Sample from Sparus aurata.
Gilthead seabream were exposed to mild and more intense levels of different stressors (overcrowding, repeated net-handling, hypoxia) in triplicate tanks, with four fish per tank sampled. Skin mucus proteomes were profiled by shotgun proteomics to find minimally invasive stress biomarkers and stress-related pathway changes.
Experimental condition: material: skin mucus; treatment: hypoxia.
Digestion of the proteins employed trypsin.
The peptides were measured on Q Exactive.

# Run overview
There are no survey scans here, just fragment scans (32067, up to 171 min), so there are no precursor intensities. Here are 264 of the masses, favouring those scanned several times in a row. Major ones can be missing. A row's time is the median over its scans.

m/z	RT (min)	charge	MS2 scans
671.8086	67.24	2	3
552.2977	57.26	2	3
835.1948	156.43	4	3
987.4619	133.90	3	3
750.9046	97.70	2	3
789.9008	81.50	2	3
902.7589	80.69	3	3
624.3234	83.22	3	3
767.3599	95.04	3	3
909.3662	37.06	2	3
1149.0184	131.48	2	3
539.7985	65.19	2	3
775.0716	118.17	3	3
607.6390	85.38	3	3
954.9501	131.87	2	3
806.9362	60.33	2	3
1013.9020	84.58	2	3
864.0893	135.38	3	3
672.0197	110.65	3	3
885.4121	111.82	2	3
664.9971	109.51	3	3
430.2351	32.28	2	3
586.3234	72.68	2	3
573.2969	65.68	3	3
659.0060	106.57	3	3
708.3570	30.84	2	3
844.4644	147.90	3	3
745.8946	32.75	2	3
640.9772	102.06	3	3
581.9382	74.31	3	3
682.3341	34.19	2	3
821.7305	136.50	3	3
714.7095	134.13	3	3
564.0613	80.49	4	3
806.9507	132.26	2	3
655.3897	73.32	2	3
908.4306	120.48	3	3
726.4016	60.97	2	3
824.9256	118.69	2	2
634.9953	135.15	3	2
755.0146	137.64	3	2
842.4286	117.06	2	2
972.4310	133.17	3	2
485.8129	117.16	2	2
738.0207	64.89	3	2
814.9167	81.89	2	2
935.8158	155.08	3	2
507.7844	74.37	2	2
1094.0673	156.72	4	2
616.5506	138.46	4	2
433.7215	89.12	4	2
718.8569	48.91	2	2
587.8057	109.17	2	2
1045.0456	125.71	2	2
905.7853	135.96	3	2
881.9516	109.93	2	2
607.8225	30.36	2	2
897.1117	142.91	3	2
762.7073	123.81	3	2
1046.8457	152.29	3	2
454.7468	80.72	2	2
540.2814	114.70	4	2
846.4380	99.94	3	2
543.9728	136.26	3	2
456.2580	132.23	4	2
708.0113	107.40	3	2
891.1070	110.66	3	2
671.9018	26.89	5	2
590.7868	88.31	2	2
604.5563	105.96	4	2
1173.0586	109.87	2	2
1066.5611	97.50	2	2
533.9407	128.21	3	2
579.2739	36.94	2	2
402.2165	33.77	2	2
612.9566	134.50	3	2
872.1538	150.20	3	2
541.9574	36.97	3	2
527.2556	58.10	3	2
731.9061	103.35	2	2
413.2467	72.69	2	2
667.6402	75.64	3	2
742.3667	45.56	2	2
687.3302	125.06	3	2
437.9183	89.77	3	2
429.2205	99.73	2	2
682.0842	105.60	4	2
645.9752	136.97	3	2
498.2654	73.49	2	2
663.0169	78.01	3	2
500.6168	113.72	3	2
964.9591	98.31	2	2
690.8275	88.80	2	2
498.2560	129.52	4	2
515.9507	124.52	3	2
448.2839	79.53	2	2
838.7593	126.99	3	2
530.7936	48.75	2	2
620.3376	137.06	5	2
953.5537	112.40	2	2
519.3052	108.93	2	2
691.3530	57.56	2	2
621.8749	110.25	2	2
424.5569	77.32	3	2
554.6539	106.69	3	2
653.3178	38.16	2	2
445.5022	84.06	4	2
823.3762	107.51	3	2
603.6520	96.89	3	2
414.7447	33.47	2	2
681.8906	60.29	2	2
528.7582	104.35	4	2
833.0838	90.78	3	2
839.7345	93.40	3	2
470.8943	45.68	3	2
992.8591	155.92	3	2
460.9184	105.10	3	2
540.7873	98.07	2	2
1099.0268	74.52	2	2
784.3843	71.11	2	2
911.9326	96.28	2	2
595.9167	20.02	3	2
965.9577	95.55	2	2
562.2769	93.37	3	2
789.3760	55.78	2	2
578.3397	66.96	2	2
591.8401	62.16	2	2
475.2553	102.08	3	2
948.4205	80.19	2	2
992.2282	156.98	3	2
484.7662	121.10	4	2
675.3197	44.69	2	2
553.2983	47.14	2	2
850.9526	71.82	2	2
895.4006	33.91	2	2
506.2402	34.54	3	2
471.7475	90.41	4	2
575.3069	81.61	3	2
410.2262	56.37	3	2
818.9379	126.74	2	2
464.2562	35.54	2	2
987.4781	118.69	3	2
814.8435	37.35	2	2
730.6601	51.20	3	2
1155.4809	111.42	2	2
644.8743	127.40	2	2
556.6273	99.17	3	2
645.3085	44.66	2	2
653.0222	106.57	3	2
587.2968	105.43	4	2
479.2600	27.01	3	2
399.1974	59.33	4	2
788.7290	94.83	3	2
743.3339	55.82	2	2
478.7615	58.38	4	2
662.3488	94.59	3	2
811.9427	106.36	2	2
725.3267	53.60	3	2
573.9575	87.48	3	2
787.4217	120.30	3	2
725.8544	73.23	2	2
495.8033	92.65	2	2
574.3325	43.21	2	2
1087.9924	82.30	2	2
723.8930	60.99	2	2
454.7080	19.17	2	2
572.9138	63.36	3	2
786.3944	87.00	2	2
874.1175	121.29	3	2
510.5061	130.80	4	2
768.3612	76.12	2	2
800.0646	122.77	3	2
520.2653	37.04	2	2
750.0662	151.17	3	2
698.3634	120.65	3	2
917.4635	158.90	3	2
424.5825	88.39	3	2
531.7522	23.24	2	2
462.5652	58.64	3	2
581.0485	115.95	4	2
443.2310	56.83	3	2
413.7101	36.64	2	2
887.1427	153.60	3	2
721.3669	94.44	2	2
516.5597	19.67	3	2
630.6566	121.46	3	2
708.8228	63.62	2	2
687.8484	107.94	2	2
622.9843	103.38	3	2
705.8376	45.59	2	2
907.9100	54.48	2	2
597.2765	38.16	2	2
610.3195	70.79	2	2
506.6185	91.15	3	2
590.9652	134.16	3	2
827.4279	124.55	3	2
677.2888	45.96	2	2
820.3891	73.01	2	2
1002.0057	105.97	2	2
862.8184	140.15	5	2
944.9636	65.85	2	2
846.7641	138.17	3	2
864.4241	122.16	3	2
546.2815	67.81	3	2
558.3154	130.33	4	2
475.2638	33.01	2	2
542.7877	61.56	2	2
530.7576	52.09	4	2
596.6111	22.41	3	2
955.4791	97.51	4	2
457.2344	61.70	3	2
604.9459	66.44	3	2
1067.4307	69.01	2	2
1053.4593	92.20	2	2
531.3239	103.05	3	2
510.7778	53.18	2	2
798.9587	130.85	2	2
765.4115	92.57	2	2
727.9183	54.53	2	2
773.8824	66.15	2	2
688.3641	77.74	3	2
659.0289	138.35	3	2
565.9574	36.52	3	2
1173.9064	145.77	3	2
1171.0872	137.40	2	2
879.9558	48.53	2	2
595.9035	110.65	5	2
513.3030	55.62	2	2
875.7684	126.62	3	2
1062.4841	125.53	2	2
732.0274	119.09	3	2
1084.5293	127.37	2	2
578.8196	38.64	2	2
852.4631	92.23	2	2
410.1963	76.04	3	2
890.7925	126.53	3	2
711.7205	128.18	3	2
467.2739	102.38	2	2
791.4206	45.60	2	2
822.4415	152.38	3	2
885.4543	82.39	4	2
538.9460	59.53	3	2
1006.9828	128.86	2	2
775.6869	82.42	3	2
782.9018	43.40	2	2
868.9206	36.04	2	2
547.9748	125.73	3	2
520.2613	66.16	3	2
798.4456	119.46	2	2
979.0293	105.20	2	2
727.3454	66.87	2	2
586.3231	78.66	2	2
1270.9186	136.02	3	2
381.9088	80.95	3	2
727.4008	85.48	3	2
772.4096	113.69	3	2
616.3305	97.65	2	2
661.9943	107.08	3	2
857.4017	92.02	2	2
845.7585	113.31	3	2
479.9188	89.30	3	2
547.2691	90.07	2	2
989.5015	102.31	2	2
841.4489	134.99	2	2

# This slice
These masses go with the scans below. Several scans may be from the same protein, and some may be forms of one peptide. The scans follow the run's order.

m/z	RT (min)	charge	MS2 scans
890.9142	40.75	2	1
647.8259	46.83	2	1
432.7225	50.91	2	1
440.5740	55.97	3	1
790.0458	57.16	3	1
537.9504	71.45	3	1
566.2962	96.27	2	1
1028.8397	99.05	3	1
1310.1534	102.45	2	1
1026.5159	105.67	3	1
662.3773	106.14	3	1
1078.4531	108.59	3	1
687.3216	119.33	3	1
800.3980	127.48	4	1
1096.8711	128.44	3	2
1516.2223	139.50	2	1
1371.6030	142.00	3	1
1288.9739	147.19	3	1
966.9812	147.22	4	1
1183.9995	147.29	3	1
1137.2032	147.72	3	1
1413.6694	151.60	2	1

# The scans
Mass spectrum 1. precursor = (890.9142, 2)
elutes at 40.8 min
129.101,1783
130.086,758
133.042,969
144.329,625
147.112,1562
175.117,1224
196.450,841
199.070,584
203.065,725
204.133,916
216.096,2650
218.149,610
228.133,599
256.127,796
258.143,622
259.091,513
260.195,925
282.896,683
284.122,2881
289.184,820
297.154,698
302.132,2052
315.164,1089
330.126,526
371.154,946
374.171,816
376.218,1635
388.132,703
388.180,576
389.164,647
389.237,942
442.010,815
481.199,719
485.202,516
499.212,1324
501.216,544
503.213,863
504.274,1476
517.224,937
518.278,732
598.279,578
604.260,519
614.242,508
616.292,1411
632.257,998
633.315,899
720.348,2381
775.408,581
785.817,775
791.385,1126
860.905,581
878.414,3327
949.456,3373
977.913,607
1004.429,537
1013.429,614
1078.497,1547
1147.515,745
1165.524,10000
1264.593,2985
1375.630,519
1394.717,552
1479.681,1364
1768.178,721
Leading candidate: DSVSQVSEASASEGASAAK, confident, 99%
Ions assigned:
129.101: y1-H2O
130.086: y1-NH3
147.112: y1
203.065: b2
216.096: SQ internal
218.149: y2
228.133: QV internal
284.122: b3-H2O
289.184: y3
297.154: VSQ-H2O internal
302.132: b3
315.164: VSQ internal
371.154: b4-H2O
376.218: y4
389.164: b4
499.212: b5-H2O
504.274: y6
517.224: b5
598.279: b6-H2O
616.292: b6
633.315: y7
720.348: y8
791.385: y9
878.414: y10
949.456: y11
1078.497: y12
1147.515: y13-H2O
1165.524: y13
1264.593: y14
1375.630: y15-NH3
1479.681: y16

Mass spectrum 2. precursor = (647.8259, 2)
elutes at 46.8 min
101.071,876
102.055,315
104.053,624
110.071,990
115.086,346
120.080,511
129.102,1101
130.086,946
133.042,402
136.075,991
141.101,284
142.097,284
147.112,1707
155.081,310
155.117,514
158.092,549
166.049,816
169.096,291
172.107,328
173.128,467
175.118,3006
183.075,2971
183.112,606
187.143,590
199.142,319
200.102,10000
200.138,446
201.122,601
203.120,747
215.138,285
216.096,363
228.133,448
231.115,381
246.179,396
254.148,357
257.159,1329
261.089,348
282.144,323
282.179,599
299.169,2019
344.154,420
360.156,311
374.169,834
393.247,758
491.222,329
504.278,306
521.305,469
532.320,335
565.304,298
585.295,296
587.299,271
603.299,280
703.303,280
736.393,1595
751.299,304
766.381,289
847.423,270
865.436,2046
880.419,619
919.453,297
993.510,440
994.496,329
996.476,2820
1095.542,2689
Leading candidate: AQVMESQQFVK, confident, 99%
Ions assigned:
101.071: Imm-Q
102.055: Imm-E
104.053: Imm-M
120.080: Imm-F
129.102: y1-H2O
130.086: y1-NH3
147.112: y1
172.107: a2
183.075: b2-NH3
200.102: b2
200.138: QV-CO internal
203.120: VM-CO internal
216.096: SQ internal
228.133: QV internal
231.115: VM internal
246.179: y2
261.089: ME internal
282.144: b3-NH3
299.169: b3
344.154: SQQ internal
360.156: VME internal
393.247: y3
491.222: SQQF internal
504.278: y4-NH3
521.305: y4
603.299: y10-H2O^2
736.393: y6
847.423: y7-H2O
865.436: y7
996.476: y8
1095.542: y9

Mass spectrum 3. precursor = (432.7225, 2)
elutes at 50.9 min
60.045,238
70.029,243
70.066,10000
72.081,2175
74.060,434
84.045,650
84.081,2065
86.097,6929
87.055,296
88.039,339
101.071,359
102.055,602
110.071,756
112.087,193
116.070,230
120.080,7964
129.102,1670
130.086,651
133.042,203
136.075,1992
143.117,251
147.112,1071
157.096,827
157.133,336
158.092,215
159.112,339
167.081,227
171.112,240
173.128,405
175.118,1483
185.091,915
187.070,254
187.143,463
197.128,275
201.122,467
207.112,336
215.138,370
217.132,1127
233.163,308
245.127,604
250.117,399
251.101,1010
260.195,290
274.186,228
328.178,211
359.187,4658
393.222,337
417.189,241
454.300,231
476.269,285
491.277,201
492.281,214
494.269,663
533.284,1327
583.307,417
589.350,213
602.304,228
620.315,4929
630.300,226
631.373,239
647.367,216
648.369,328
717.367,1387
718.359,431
Leading candidate: FPSVC[Carbamidomethyl]VR, confident, 98%
Ions assigned:
60.045: Imm-S
70.066: Imm-P
72.081: Imm-V
112.087: Imm-R-NH3
120.080: Imm-F
133.042: Imm-C(cam)
157.096: PS-CO internal
158.092: y1-NH3
167.081: PS-H2O internal
175.118: y1
185.091: PS internal
217.132: a2
245.127: b2
274.186: y2
359.187: y6^2
417.189: y3-NH3
533.284: y4
602.304: y5-H2O
620.315: y5
717.367: y6

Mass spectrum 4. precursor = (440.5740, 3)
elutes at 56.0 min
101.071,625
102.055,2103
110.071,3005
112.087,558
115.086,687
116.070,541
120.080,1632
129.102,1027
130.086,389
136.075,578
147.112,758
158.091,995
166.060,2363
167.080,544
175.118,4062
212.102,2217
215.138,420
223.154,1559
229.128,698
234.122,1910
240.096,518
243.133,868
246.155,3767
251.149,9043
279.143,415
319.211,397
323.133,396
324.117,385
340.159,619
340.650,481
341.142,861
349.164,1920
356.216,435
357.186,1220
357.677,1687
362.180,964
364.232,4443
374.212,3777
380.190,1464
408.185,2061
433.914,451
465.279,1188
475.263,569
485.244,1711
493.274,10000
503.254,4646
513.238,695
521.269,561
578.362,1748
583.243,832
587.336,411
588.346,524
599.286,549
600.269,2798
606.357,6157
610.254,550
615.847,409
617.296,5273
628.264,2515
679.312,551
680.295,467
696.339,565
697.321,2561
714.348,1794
Leading candidate: IHIELPNEQAR, confident, 99%
Ions assigned:
101.071: Imm-Q
102.055: Imm-E
110.071: Imm-H
112.087: Imm-R-NH3
158.091: y1-NH3
175.118: y1
212.102: PN internal
215.138: IE-CO internal
223.154: a2
229.128: y2-NH3
243.133: IE internal
246.155: y2
251.149: b2
323.133: PNE-H2O internal
341.142: PNE internal
349.164: y6-NH3^2
356.216: IEL internal
357.186: y3-NH3
357.677: y6^2
362.180: HIE-H2O internal
364.232: b3
374.212: y3
380.190: HIE internal
465.279: a4
475.263: b4-H2O
485.244: y4-H2O
493.274: b4
503.254: y4
578.362: a5
588.346: b5-H2O
599.286: y5-H2O
600.269: y5-NH3
606.357: b5
617.296: y5
696.339: y6-H2O
697.321: y6-NH3
714.348: y6

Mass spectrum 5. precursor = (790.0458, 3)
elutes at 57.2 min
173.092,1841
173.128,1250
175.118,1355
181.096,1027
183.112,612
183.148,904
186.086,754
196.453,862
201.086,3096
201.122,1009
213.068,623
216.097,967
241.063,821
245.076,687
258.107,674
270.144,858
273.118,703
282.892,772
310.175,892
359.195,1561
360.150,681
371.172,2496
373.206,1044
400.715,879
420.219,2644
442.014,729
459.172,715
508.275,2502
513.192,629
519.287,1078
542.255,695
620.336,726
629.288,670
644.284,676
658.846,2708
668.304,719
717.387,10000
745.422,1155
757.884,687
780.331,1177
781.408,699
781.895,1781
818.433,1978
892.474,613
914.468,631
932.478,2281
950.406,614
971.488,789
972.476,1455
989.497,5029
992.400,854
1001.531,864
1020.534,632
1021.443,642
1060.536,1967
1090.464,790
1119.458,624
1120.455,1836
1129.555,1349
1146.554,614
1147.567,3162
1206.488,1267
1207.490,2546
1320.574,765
Leading candidate: AESSSSLSSNASLSAGNTPTVGTSR, confident, 99%
Ions assigned:
173.092: a2
173.128: SL-CO internal
175.118: y1
183.112: SL-H2O internal
186.086: NA internal
201.086: b2
201.122: SL internal
216.097: NT internal
273.118: SNA internal
359.195: y7^2
360.150: SSNA internal
400.715: y8-H2O^2
420.219: y4
519.287: y5
620.336: y6
644.284: b7-H2O
717.387: y7
757.884: y16-H2O^2
818.433: y8
914.468: y9-H2O
932.478: y9
950.406: b10
971.488: y10-H2O
972.476: y10-NH3
989.497: y10
1021.443: b11
1060.536: y11
1090.464: b12-H2O
1129.555: y12-H2O
1147.567: y12
Probable second peptide in the scan: C[Carbamidomethyl]PLSGAC[Carbamidomethyl]YC[Carbamidomethyl]PTYK, charge 2, m/z 788.83; its peaks: y2 310.175, b3 371.172, y4 508.275, y5 668.304, y9 1119.458, y10 1206.488

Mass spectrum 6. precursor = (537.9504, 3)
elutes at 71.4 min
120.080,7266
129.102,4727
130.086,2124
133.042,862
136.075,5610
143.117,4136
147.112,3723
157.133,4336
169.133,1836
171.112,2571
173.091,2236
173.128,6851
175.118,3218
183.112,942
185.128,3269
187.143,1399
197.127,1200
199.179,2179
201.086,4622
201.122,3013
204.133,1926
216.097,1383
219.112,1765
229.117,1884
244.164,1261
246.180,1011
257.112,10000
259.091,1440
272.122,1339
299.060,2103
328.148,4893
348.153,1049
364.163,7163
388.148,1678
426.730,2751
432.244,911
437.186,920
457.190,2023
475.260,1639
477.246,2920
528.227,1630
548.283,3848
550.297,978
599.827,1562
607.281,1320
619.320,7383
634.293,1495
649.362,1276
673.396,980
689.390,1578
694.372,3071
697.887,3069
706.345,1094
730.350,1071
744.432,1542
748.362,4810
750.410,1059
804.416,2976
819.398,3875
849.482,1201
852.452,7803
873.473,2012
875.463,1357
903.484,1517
Leading candidate: LAEEFAVPSHVGEVK, probable, 90%
Ions assigned:
120.080: Imm-F
129.102: y1-H2O
130.086: y1-NH3
147.112: y1
157.133: a2
185.128: b2
246.180: y2
348.153: EFA internal
426.730: y8^2
432.244: y4
607.281: PSHVGE internal
852.452: y8

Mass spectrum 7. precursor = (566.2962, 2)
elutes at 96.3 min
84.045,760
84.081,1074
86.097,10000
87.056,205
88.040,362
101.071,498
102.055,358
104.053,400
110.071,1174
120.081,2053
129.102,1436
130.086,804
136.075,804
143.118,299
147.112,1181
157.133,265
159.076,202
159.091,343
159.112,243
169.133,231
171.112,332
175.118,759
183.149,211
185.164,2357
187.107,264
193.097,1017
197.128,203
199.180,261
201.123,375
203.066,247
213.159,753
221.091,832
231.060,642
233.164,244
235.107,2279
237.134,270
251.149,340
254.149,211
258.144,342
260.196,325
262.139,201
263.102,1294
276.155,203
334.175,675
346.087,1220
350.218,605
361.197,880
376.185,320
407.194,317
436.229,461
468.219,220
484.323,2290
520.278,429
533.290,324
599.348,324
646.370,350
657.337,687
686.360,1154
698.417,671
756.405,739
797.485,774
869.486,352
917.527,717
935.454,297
Leading candidate: DFIVHLMEK, confident, 99%
Ions assigned:
84.045: Imm-E-H2O
84.081: Imm-K-NH3
86.097: Imm-L/I
88.040: a1
102.055: Imm-E
104.053: Imm-M
110.071: Imm-H
120.081: Imm-F
129.102: y1-H2O
130.086: y1-NH3
147.112: y1
185.164: IV-CO internal
213.159: IV internal
235.107: a2
237.134: VH internal
251.149: HL internal
258.144: y2-H2O
263.102: b2
276.155: y2
350.218: IVH internal
376.185: b3
407.194: y3
520.278: y4
657.337: y5
756.405: y6
869.486: y7
Probable second peptide in the scan: GYIVVDPVLR, charge 2, m/z 565.83; its peaks: y1 175.118, b2 221.091, b3 334.175, y4 484.323, y5 599.348, y6 698.417, y7 797.485

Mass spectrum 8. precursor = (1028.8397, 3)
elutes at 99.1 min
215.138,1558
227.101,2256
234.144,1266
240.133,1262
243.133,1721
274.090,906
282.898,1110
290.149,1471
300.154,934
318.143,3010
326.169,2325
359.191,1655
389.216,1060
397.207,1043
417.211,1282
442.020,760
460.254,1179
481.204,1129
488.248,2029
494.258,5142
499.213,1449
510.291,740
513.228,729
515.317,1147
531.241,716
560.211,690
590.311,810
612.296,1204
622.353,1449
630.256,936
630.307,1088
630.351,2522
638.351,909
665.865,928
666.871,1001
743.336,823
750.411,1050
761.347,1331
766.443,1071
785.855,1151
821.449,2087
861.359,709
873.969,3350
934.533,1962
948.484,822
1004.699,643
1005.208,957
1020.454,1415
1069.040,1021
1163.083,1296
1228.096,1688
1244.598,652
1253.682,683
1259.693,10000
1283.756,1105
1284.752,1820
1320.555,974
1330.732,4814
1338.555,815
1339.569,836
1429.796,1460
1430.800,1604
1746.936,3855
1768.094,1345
Leading candidate: IEGSGSVMSTAC[Carbamidomethyl]GTPGYVAPEVLAQKPYSK, confident, 99%
Ions assigned:
215.138: a2
227.101: PE internal
234.144: y2
243.133: b2
300.154: b3
318.143: PGY internal
326.169: PEV internal
389.216: KPY internal
397.207: y3
417.211: PGYV internal
488.248: PGYVA internal
494.258: y4
510.291: PEVLA internal
513.228: b6-H2O
531.241: b6
612.296: b7-H2O
622.353: y5
630.307: b7
630.351: y11^2
638.351: PEVLAQ internal
665.865: y12^2
743.336: b8-H2O
750.411: y6
761.347: b8
821.449: y7
873.969: y16^2
934.533: y8
1020.454: b11
1228.096: y23^2
1259.693: y11
1320.555: b14-H2O
1330.732: y12
1338.555: b14
1339.569: b14 13C
1429.796: y13
1430.800: y13 13C
1746.936: y16

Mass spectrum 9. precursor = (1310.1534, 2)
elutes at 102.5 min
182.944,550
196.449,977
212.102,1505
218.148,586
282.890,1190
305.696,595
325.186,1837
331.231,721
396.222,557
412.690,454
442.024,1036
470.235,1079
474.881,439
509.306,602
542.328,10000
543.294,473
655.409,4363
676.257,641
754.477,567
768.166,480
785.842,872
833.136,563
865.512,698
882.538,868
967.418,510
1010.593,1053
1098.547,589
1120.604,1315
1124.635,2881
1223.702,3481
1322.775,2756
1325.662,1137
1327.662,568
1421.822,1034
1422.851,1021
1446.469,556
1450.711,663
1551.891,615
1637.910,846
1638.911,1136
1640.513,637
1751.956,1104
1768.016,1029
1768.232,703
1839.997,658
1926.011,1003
Leading candidate: FTSDDGASSNSEVVVNQQVLPNIAK, confident, 99%
Ions assigned:
212.102: PN internal
218.148: y2
325.186: LPN internal
331.231: y3
396.222: PNIA internal
470.235: VNQQ internal
542.328: y5
655.409: y6
676.257: b7-H2O
754.477: y7
865.512: y8-NH3
882.538: y8
1010.593: y9
1124.635: y10
1223.702: y11
1322.775: y12
1421.822: y13
1637.910: y15
1638.911: y15 13C
1751.956: y16
1926.011: y18

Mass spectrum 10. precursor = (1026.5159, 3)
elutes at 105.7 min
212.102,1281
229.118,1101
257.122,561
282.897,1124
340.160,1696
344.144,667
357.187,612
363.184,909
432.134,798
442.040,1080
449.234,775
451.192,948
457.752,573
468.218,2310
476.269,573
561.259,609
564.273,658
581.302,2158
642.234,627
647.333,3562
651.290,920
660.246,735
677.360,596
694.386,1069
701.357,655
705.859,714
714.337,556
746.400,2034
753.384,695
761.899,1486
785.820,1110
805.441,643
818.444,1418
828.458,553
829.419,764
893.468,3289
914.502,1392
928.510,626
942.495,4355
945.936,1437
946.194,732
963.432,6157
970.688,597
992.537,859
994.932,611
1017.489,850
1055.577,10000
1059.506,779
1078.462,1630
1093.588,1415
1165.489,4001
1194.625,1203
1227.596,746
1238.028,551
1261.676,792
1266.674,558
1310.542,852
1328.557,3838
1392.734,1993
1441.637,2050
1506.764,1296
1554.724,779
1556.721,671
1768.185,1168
Leading candidate: NTSRLEQILPNQQLLYSDPSQSDSNTK isolated at M+1, confident, 99%
Ions assigned:
212.102: PN internal
257.122: QQ internal
340.160: PNQ internal
449.234: y4
468.218: PNQQ internal
581.302: PNQQL internal
651.290: y6
694.386: PNQQLL internal
701.357: b6
753.384: b13-NH3^2
761.899: b13^2
818.444: b14^2
829.419: b7
914.502: a8
942.495: b8
963.432: y9
1055.577: b9
1059.506: y19-NH3^2
1078.462: y10
1165.489: y11
1266.674: b11
1310.542: y12-H2O
1328.557: y12
1441.637: y13
1554.724: y14

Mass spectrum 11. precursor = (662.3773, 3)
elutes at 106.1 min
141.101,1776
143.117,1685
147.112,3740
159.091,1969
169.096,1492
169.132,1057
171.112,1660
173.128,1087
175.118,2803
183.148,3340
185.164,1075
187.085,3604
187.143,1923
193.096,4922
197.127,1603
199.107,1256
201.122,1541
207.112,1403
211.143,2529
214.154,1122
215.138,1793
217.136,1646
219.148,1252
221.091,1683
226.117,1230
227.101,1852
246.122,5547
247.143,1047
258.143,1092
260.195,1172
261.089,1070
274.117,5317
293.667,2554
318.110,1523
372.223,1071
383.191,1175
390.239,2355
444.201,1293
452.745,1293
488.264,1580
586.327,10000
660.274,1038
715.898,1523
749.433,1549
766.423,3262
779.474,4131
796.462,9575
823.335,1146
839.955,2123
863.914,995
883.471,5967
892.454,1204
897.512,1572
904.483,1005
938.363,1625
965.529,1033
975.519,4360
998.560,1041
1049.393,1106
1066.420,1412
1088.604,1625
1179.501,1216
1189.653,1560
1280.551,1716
Leading candidate: APVDRPLPEITPLPGSLGR, probable, 90%
Ions assigned:
141.101: a2
169.096: b2
175.118: y1
258.143: GSL internal
293.667: y6^2
383.191: b4
488.264: b9^2
586.327: y6
749.433: b7
796.462: y8
897.512: y9
975.519: b9
1088.604: b10
1189.653: b11

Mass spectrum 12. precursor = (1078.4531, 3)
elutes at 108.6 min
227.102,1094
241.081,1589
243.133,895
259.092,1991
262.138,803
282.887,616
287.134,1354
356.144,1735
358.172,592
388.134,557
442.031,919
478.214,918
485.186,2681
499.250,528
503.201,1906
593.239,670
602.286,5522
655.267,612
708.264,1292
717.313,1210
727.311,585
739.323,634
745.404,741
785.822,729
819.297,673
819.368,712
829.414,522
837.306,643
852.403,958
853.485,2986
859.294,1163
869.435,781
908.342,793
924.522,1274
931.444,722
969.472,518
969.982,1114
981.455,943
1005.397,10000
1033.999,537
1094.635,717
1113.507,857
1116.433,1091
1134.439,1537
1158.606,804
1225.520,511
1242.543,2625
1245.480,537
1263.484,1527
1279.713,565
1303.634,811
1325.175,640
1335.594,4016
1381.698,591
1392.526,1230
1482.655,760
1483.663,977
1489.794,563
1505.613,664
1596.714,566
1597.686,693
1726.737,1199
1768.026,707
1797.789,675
Leading candidate: no reliable match

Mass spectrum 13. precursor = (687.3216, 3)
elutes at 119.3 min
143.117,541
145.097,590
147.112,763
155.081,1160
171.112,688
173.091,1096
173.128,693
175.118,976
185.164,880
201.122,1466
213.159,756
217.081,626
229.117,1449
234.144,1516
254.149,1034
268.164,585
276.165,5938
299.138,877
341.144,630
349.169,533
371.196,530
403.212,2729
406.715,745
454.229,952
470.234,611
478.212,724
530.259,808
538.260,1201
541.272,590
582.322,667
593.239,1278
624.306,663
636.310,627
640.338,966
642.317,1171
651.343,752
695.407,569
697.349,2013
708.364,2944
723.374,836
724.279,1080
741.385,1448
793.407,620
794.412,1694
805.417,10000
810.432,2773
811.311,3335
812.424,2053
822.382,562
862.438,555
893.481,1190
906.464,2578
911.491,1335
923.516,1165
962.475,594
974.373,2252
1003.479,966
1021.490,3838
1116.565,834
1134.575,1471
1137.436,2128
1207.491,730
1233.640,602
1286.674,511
Leading candidate: DLKPENLLYYSMDEDSK, confident, 99%
Ions assigned:
147.112: y1
201.122: a2
229.117: b2
234.144: y2
341.144: PEN internal
349.169: y3
454.229: PENL internal
478.212: y4
593.239: y5
697.349: b6
724.279: y6
793.407: b7-NH3
810.432: b7
811.311: y7
923.516: b8
974.373: y8
1137.436: y9

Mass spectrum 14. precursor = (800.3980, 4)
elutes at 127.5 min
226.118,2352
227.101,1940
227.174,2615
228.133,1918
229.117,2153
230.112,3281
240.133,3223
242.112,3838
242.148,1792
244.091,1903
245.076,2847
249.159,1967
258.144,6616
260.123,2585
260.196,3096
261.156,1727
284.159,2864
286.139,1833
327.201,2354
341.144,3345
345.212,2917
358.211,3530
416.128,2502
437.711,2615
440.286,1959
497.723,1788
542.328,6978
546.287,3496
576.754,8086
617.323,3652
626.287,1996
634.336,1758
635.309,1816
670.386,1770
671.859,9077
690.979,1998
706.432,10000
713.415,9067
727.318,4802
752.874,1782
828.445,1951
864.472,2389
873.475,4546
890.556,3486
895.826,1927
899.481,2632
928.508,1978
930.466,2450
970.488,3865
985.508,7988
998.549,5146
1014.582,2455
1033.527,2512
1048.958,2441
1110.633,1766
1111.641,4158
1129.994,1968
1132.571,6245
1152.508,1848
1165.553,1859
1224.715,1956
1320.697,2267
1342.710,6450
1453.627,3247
Leading candidate: TGVIDHHNYDVSDPGEHTLIVADPENLLK, probable, 90%
Ions assigned:
240.133: b3-H2O
258.144: b3
260.196: y2
286.139: VAD internal
341.144: PEN internal
437.711: b8^2
576.754: b10^2
626.287: b11^2
635.309: PGEHTL internal
713.415: y6
727.318: b13^2
828.445: y7
864.472: y16-H2O^2
873.475: y16^2
899.481: y8
998.549: y9
1111.641: y10
1152.508: b10
1224.715: y11
1453.627: b13

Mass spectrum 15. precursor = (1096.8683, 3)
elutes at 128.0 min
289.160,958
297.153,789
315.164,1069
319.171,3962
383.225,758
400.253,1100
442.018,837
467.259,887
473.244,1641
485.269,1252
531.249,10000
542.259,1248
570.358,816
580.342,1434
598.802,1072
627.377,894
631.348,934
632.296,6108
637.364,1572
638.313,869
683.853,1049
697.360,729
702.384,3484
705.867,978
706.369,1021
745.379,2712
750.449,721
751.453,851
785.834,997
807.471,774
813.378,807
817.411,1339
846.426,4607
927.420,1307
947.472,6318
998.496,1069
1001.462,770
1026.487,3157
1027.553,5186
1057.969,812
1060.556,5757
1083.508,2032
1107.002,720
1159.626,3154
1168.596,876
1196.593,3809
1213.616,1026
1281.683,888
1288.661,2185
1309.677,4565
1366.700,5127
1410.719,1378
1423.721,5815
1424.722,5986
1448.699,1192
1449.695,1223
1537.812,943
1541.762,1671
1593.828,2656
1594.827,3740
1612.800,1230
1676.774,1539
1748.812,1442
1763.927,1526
Leading candidate: TRTNPENNVGLITMANNC[Carbamidomethyl]EVLTTLTPDSGR, confident, 99%
Ions assigned:
319.171: y3
473.244: b4
531.249: y5
542.259: b10^2
598.802: b11^2
632.296: y6
705.867: b13^2
706.369: b13^2 13C
745.379: y7
813.378: b7
846.426: y8
927.420: b8
947.472: y9
998.496: a9
1026.487: b9
1060.556: y10
1083.508: b10
1159.626: y11
1168.596: a11
1196.593: b11
1281.683: a12
1288.661: y12
1309.677: b12
1410.719: b13
1448.699: y13
1449.695: y13 13C
1541.762: b14
1612.800: b15
1676.774: y15
Probable second peptide in the scan: GLSGIGLGLGPGGQPIDATQLNR, charge 2, m/z 1096.10; its peaks: y2 289.160, b4 315.164, b6 485.269, y5 631.348, y6 702.384, y7 817.411, y13 1366.700, y14 1423.721, y16 1593.828, y18 1763.927

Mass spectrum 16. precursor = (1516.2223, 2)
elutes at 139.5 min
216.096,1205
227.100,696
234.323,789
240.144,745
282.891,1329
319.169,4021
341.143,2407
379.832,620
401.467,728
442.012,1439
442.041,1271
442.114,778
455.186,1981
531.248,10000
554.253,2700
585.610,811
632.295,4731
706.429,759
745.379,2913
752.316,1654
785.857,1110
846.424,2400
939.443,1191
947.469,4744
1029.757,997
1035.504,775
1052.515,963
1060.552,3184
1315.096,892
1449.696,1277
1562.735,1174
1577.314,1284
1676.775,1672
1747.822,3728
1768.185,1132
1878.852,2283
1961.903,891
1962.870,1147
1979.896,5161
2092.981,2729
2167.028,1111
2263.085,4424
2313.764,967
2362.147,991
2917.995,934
Against scan 15, the neutral mass is about 257.15 Da lighter. The peaks in common include that scan's y3, y5, y6, y7, y8, y9, y10 and y15. Moved by the same mass: that scan's b4 to 216.096 (b2 here), b11 to 939.443 (b9 here).
Leading candidate: TNPENNVGLITMANNC[Carbamidomethyl]EVLTTLTPDSGR, confident, 99%
Ions assigned:
216.096: b2
227.100: PE internal
319.169: y3
341.143: NPE internal
455.186: NPEN internal
531.248: y5
554.253: PENNV internal
632.295: y6
745.379: y7
752.316: b7-NH3
846.424: y8
939.443: b9
947.469: y9
1035.504: b10-NH3
1060.552: y10
1562.735: y14
1676.775: y15
1747.822: y16
1878.852: y17
1961.903: y18-H2O
1962.870: y18-NH3
1979.896: y18
2092.981: y19
2263.085: y21
2362.147: y22

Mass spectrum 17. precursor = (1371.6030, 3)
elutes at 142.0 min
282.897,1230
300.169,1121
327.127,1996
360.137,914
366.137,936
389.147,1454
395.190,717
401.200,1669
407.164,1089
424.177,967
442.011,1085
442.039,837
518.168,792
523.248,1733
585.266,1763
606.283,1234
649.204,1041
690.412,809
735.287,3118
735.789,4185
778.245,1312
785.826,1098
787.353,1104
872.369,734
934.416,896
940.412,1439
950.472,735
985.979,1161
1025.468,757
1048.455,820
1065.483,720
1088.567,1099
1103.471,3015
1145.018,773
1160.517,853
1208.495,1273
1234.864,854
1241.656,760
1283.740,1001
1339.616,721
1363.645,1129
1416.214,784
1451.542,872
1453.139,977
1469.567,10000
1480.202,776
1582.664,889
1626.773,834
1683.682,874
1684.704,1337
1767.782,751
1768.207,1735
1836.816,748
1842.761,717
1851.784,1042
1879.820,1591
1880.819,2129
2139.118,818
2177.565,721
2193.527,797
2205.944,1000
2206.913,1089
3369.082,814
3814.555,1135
Leading candidate: LWTEEQFNC[Carbamidomethyl]PVC[Carbamidomethyl]LDLPNDPVTIPC[Carbamidomethyl]GHSYC[Carbamidomethyl]MGC[Carbamidomethyl]IK isolated at M+2, probable, 85%
Ions assigned:
300.169: b2
327.127: PND internal
360.137: TEE internal
389.147: C[Carbamidomethyl]LD internal
424.177: PNDP internal
523.248: PNDPV internal
585.266: PVC[Carbamidomethyl]LD internal
735.287: y12^2
735.789: y12^2 13C
787.353: b6
934.416: b7
940.412: y16^2
1048.455: b8
1103.471: y19^2
1208.495: b9
1451.542: y12-H2O
1469.567: y12
1582.664: y13
1683.682: y14
1879.820: y16
1880.819: y16 13C
2205.944: y19

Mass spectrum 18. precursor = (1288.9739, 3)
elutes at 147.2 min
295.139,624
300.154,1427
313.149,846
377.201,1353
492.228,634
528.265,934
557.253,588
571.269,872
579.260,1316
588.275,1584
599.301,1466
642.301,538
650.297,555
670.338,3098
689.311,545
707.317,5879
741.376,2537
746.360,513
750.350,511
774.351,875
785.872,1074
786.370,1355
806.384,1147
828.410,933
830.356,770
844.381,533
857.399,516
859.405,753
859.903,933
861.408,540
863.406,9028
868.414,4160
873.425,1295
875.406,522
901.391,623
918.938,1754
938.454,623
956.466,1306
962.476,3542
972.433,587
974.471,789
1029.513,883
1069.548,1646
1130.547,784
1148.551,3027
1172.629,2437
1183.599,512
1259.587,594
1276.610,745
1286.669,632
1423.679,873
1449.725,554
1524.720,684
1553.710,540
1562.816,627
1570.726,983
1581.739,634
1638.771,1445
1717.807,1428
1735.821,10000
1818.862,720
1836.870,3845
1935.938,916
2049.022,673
Leading candidate: AVELDAAASQLNSNDAFVLVTPGGTFQWVGVGASDTEK, confident, 99%
Ions assigned:
300.154: b3
313.149: TPGG internal
377.201: y3
492.228: y4
528.265: b5
579.260: y5
588.275: PGGTFQ internal
599.301: b6
650.297: y6
670.338: b7
689.311: y7-H2O
707.317: y7
741.376: b8
806.384: y8
828.410: b9
859.405: y17-H2O^2
859.903: y17-NH3^2
863.406: y9
868.414: y17^2
918.938: y18^2
938.454: b10-H2O
956.466: b10
962.476: y10
1069.548: b11
1130.547: y11-H2O
1148.551: y11
1183.599: b12
1259.587: y12-NH3
1276.610: y12
1423.679: y13
1524.720: y14
1553.710: b16-NH3
1570.726: b16
1581.739: y15
1638.771: y16
1717.807: b17
1735.821: y17
1818.862: y18-H2O
1836.870: y18
1935.938: y19
2049.022: y20

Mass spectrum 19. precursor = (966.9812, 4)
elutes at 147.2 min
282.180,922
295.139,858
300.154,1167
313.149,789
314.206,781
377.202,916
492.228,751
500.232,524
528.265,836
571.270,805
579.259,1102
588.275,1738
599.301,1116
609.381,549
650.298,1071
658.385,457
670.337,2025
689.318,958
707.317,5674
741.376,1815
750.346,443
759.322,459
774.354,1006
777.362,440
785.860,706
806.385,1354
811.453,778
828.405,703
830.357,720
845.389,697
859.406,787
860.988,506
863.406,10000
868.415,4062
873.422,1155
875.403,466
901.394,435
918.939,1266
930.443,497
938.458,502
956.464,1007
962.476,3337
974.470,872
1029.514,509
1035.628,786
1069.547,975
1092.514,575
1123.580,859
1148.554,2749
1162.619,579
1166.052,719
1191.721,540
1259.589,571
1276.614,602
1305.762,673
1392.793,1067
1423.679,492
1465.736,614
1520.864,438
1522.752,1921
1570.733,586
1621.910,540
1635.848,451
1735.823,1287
The same neutral mass as scan 18, at another charge and at about the same time. The peaks in common include scan 18's y9, y10, y11, y12, y13, y17, y17^2 and y18^2.
Leading candidate: AVELDAAASQLNSNDAFVLVTPGGTFQWVGVGASDTEK, confident, 99%
Ions assigned:
300.154: b3
313.149: TPGG internal
314.206: LVT internal
377.202: y3
492.228: y4
528.265: b5
579.259: y5
588.275: PGGTFQ internal
599.301: b6
650.298: y6
670.337: b7
707.317: y7
741.376: b8
806.385: y8
828.405: b9
845.389: y9-H2O
859.406: y17-H2O^2
863.406: y9
868.415: y17^2
918.939: y18^2
938.458: b10-H2O
956.464: b10
962.476: y10
1069.547: b11
1148.554: y11
1259.589: y12-NH3
1276.614: y12
1423.679: y13
1570.733: b16
1735.823: y17

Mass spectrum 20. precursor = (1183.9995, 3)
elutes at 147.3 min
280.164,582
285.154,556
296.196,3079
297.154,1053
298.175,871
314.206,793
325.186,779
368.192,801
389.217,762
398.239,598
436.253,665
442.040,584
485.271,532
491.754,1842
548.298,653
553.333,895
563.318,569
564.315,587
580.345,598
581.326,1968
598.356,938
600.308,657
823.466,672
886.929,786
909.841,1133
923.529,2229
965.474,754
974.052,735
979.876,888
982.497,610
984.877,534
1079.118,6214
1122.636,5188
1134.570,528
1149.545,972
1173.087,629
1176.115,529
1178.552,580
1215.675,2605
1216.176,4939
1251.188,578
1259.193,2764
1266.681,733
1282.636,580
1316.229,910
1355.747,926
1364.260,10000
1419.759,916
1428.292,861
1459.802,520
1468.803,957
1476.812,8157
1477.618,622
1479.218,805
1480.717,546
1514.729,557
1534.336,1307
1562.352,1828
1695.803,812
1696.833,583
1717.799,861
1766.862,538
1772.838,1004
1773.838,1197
Leading candidate: VTLLGNPQPLSWSPLTPSAGLIVLLPERPSSPGR, probable, 90%
Ions assigned:
280.164: PLS-H2O internal
285.154: LGN internal
296.196: b3-H2O
298.175: PLS internal
314.206: b3
398.239: LLGN internal
436.253: PQPL internal
491.754: y9^2
548.298: y10^2
580.345: b6-H2O
581.326: b6-NH3
598.356: b6
600.308: y6
823.466: b8
923.529: y18^2
965.474: y9-NH3
974.052: y19^2
982.497: y9
1079.118: y21^2
1122.636: y22^2
1215.675: y23^2
1216.176: y23^2 13C
1259.193: y24^2
1355.747: y26-NH3^2
1364.260: y26^2
1428.292: y27^2
1476.812: y28^2
1562.352: y30^2

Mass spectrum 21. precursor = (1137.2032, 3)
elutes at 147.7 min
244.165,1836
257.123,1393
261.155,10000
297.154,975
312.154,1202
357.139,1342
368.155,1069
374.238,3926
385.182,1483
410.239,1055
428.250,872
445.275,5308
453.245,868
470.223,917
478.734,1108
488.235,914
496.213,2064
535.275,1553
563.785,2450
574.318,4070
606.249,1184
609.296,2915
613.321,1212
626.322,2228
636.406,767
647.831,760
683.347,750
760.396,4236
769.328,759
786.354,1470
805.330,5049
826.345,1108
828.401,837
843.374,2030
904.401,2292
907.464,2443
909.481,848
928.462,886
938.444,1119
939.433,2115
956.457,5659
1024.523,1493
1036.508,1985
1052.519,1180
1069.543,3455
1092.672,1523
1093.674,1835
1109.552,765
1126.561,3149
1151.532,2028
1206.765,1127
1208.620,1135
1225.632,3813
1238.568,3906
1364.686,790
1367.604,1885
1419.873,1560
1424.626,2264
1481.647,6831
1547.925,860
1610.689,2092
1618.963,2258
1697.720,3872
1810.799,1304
Leading candidate: QGAQQLC[Carbamidomethyl]GILGVSASELSEGGESDEFWEALGGK, confident, 99%
Ions assigned:
257.123: b3
261.155: y3
368.155: b4-NH3
374.238: y4
385.182: b4
428.250: y5-NH3
445.275: y5
496.213: b5-NH3
574.318: y6
609.296: b6-NH3
626.322: b6
760.396: y7
769.328: b7-NH3
786.354: b7
826.345: b8-NH3
843.374: b8
907.464: y8
928.462: a9
938.444: b9-H2O
939.433: b9-NH3
956.457: b9
1036.508: y9
1052.519: b10-NH3
1069.543: b10
1126.561: b11
1151.532: y10
1225.632: b12
1238.568: y11
1367.604: y12
1424.626: y13
1481.647: y14
1610.689: y15
1697.720: y16
1810.799: y17

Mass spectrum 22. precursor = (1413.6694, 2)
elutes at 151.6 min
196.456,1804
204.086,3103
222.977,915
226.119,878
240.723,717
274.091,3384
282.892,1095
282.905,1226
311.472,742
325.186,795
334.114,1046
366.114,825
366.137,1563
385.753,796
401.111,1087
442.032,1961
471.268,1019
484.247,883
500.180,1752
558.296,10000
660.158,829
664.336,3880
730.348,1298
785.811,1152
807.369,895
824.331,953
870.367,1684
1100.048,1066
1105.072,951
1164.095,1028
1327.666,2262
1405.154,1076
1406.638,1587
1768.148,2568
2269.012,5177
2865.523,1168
Leading candidate: no confident match

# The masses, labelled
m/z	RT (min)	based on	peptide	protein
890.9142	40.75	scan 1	DSVSQVSEASASEGASAAK	mrpl9
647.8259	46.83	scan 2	AQVMESQQFVK	PARG
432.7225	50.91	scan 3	FPSVC[Carbamidomethyl]VR	Galactose-specific lectin nattectin-like (A0A671U3W7)
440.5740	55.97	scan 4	IHIELPNEQAR	PSMC6
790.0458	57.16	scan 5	AESSSSLSSNASLSAGNTPTVGTSR	FCHO2
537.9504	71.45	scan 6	LAEEFAVPSHVGEVK	PPCS
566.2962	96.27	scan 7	DFIVHLMEK	CAMK1
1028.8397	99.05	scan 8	IEGSGSVMSTAC[Carbamidomethyl]GTPGYVAPEVLAQKPYSK	CAMK1
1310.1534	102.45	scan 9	FTSDDGASSNSEVVVNQQVLPNIAK	PPCS
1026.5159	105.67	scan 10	NTSRLEQILPNQQLLYSDPSQSDSNTK isolated at M+1	FCHO2
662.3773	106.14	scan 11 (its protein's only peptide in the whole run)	APVDRPLPEITPLPGSLGR	rbm6 (rests on one peptide)
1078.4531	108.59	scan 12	unlabelled	-
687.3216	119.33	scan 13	DLKPENLLYYSMDEDSK	CAMK1
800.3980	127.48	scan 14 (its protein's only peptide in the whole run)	TGVIDHHNYDVSDPGEHTLIVADPENLLK	DDOST (rests on one peptide)
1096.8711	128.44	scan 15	TRTNPENNVGLITMANNC[Carbamidomethyl]EVLTTLTPDSGR	PSMD4
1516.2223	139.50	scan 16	TNPENNVGLITMANNC[Carbamidomethyl]EVLTTLTPDSGR	PSMD4
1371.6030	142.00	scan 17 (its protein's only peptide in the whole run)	LWTEEQFNC[Carbamidomethyl]PVC[Carbamidomethyl]LDLPNDPVTIPC[Carbamidomethyl]GHSYC[Carbamidomethyl]MGC[Carbamidomethyl]IK isolated at M+2	Tripartite motif containing 25, like (A0A671Z068) (rests on one peptide)
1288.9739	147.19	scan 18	AVELDAAASQLNSNDAFVLVTPGGTFQWVGVGASDTEK	GSN
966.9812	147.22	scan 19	AVELDAAASQLNSNDAFVLVTPGGTFQWVGVGASDTEK	GSN
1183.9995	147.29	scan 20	VTLLGNPQPLSWSPLTPSAGLIVLLPERPSSPGR	FUCA1
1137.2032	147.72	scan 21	QGAQQLC[Carbamidomethyl]GILGVSASELSEGGESDEFWEALGGK	GSN
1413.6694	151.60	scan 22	unlabelled	-

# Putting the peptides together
- Scans 5 and 10: 2 peptides of F-BAR domain only protein 2 (FCHO2, A0A671W642). These scans cover residues 687-711 and 781-807 of its 991 residues.
- Scans 6 and 9: 2 peptides of Phosphopantothenate--cysteine ligase (PPCS, A0A671W681). These scans cover residues 13-27 and 114-138 of its 320 residues.
- Scans 7, 8 and 13: 3 peptides of Calcium/calmodulin dependent protein kinase I (CAMK1, A0A671W072). These scans cover residues 193-209, 220-249 and 303-311 of its 418 residues.
- Scans 15 and 16: 2 peptides of 26S proteasome non-ATPase regulatory subunit 4 (PSMD4, A0A671VTU7). These scans cover residues 41-70 of its 352 residues.
- Scans 18, 19 and 21: 2 peptides of Gelsolin (GSN, A0A671YZN2). These scans cover residues 567-637 of its 770 residues.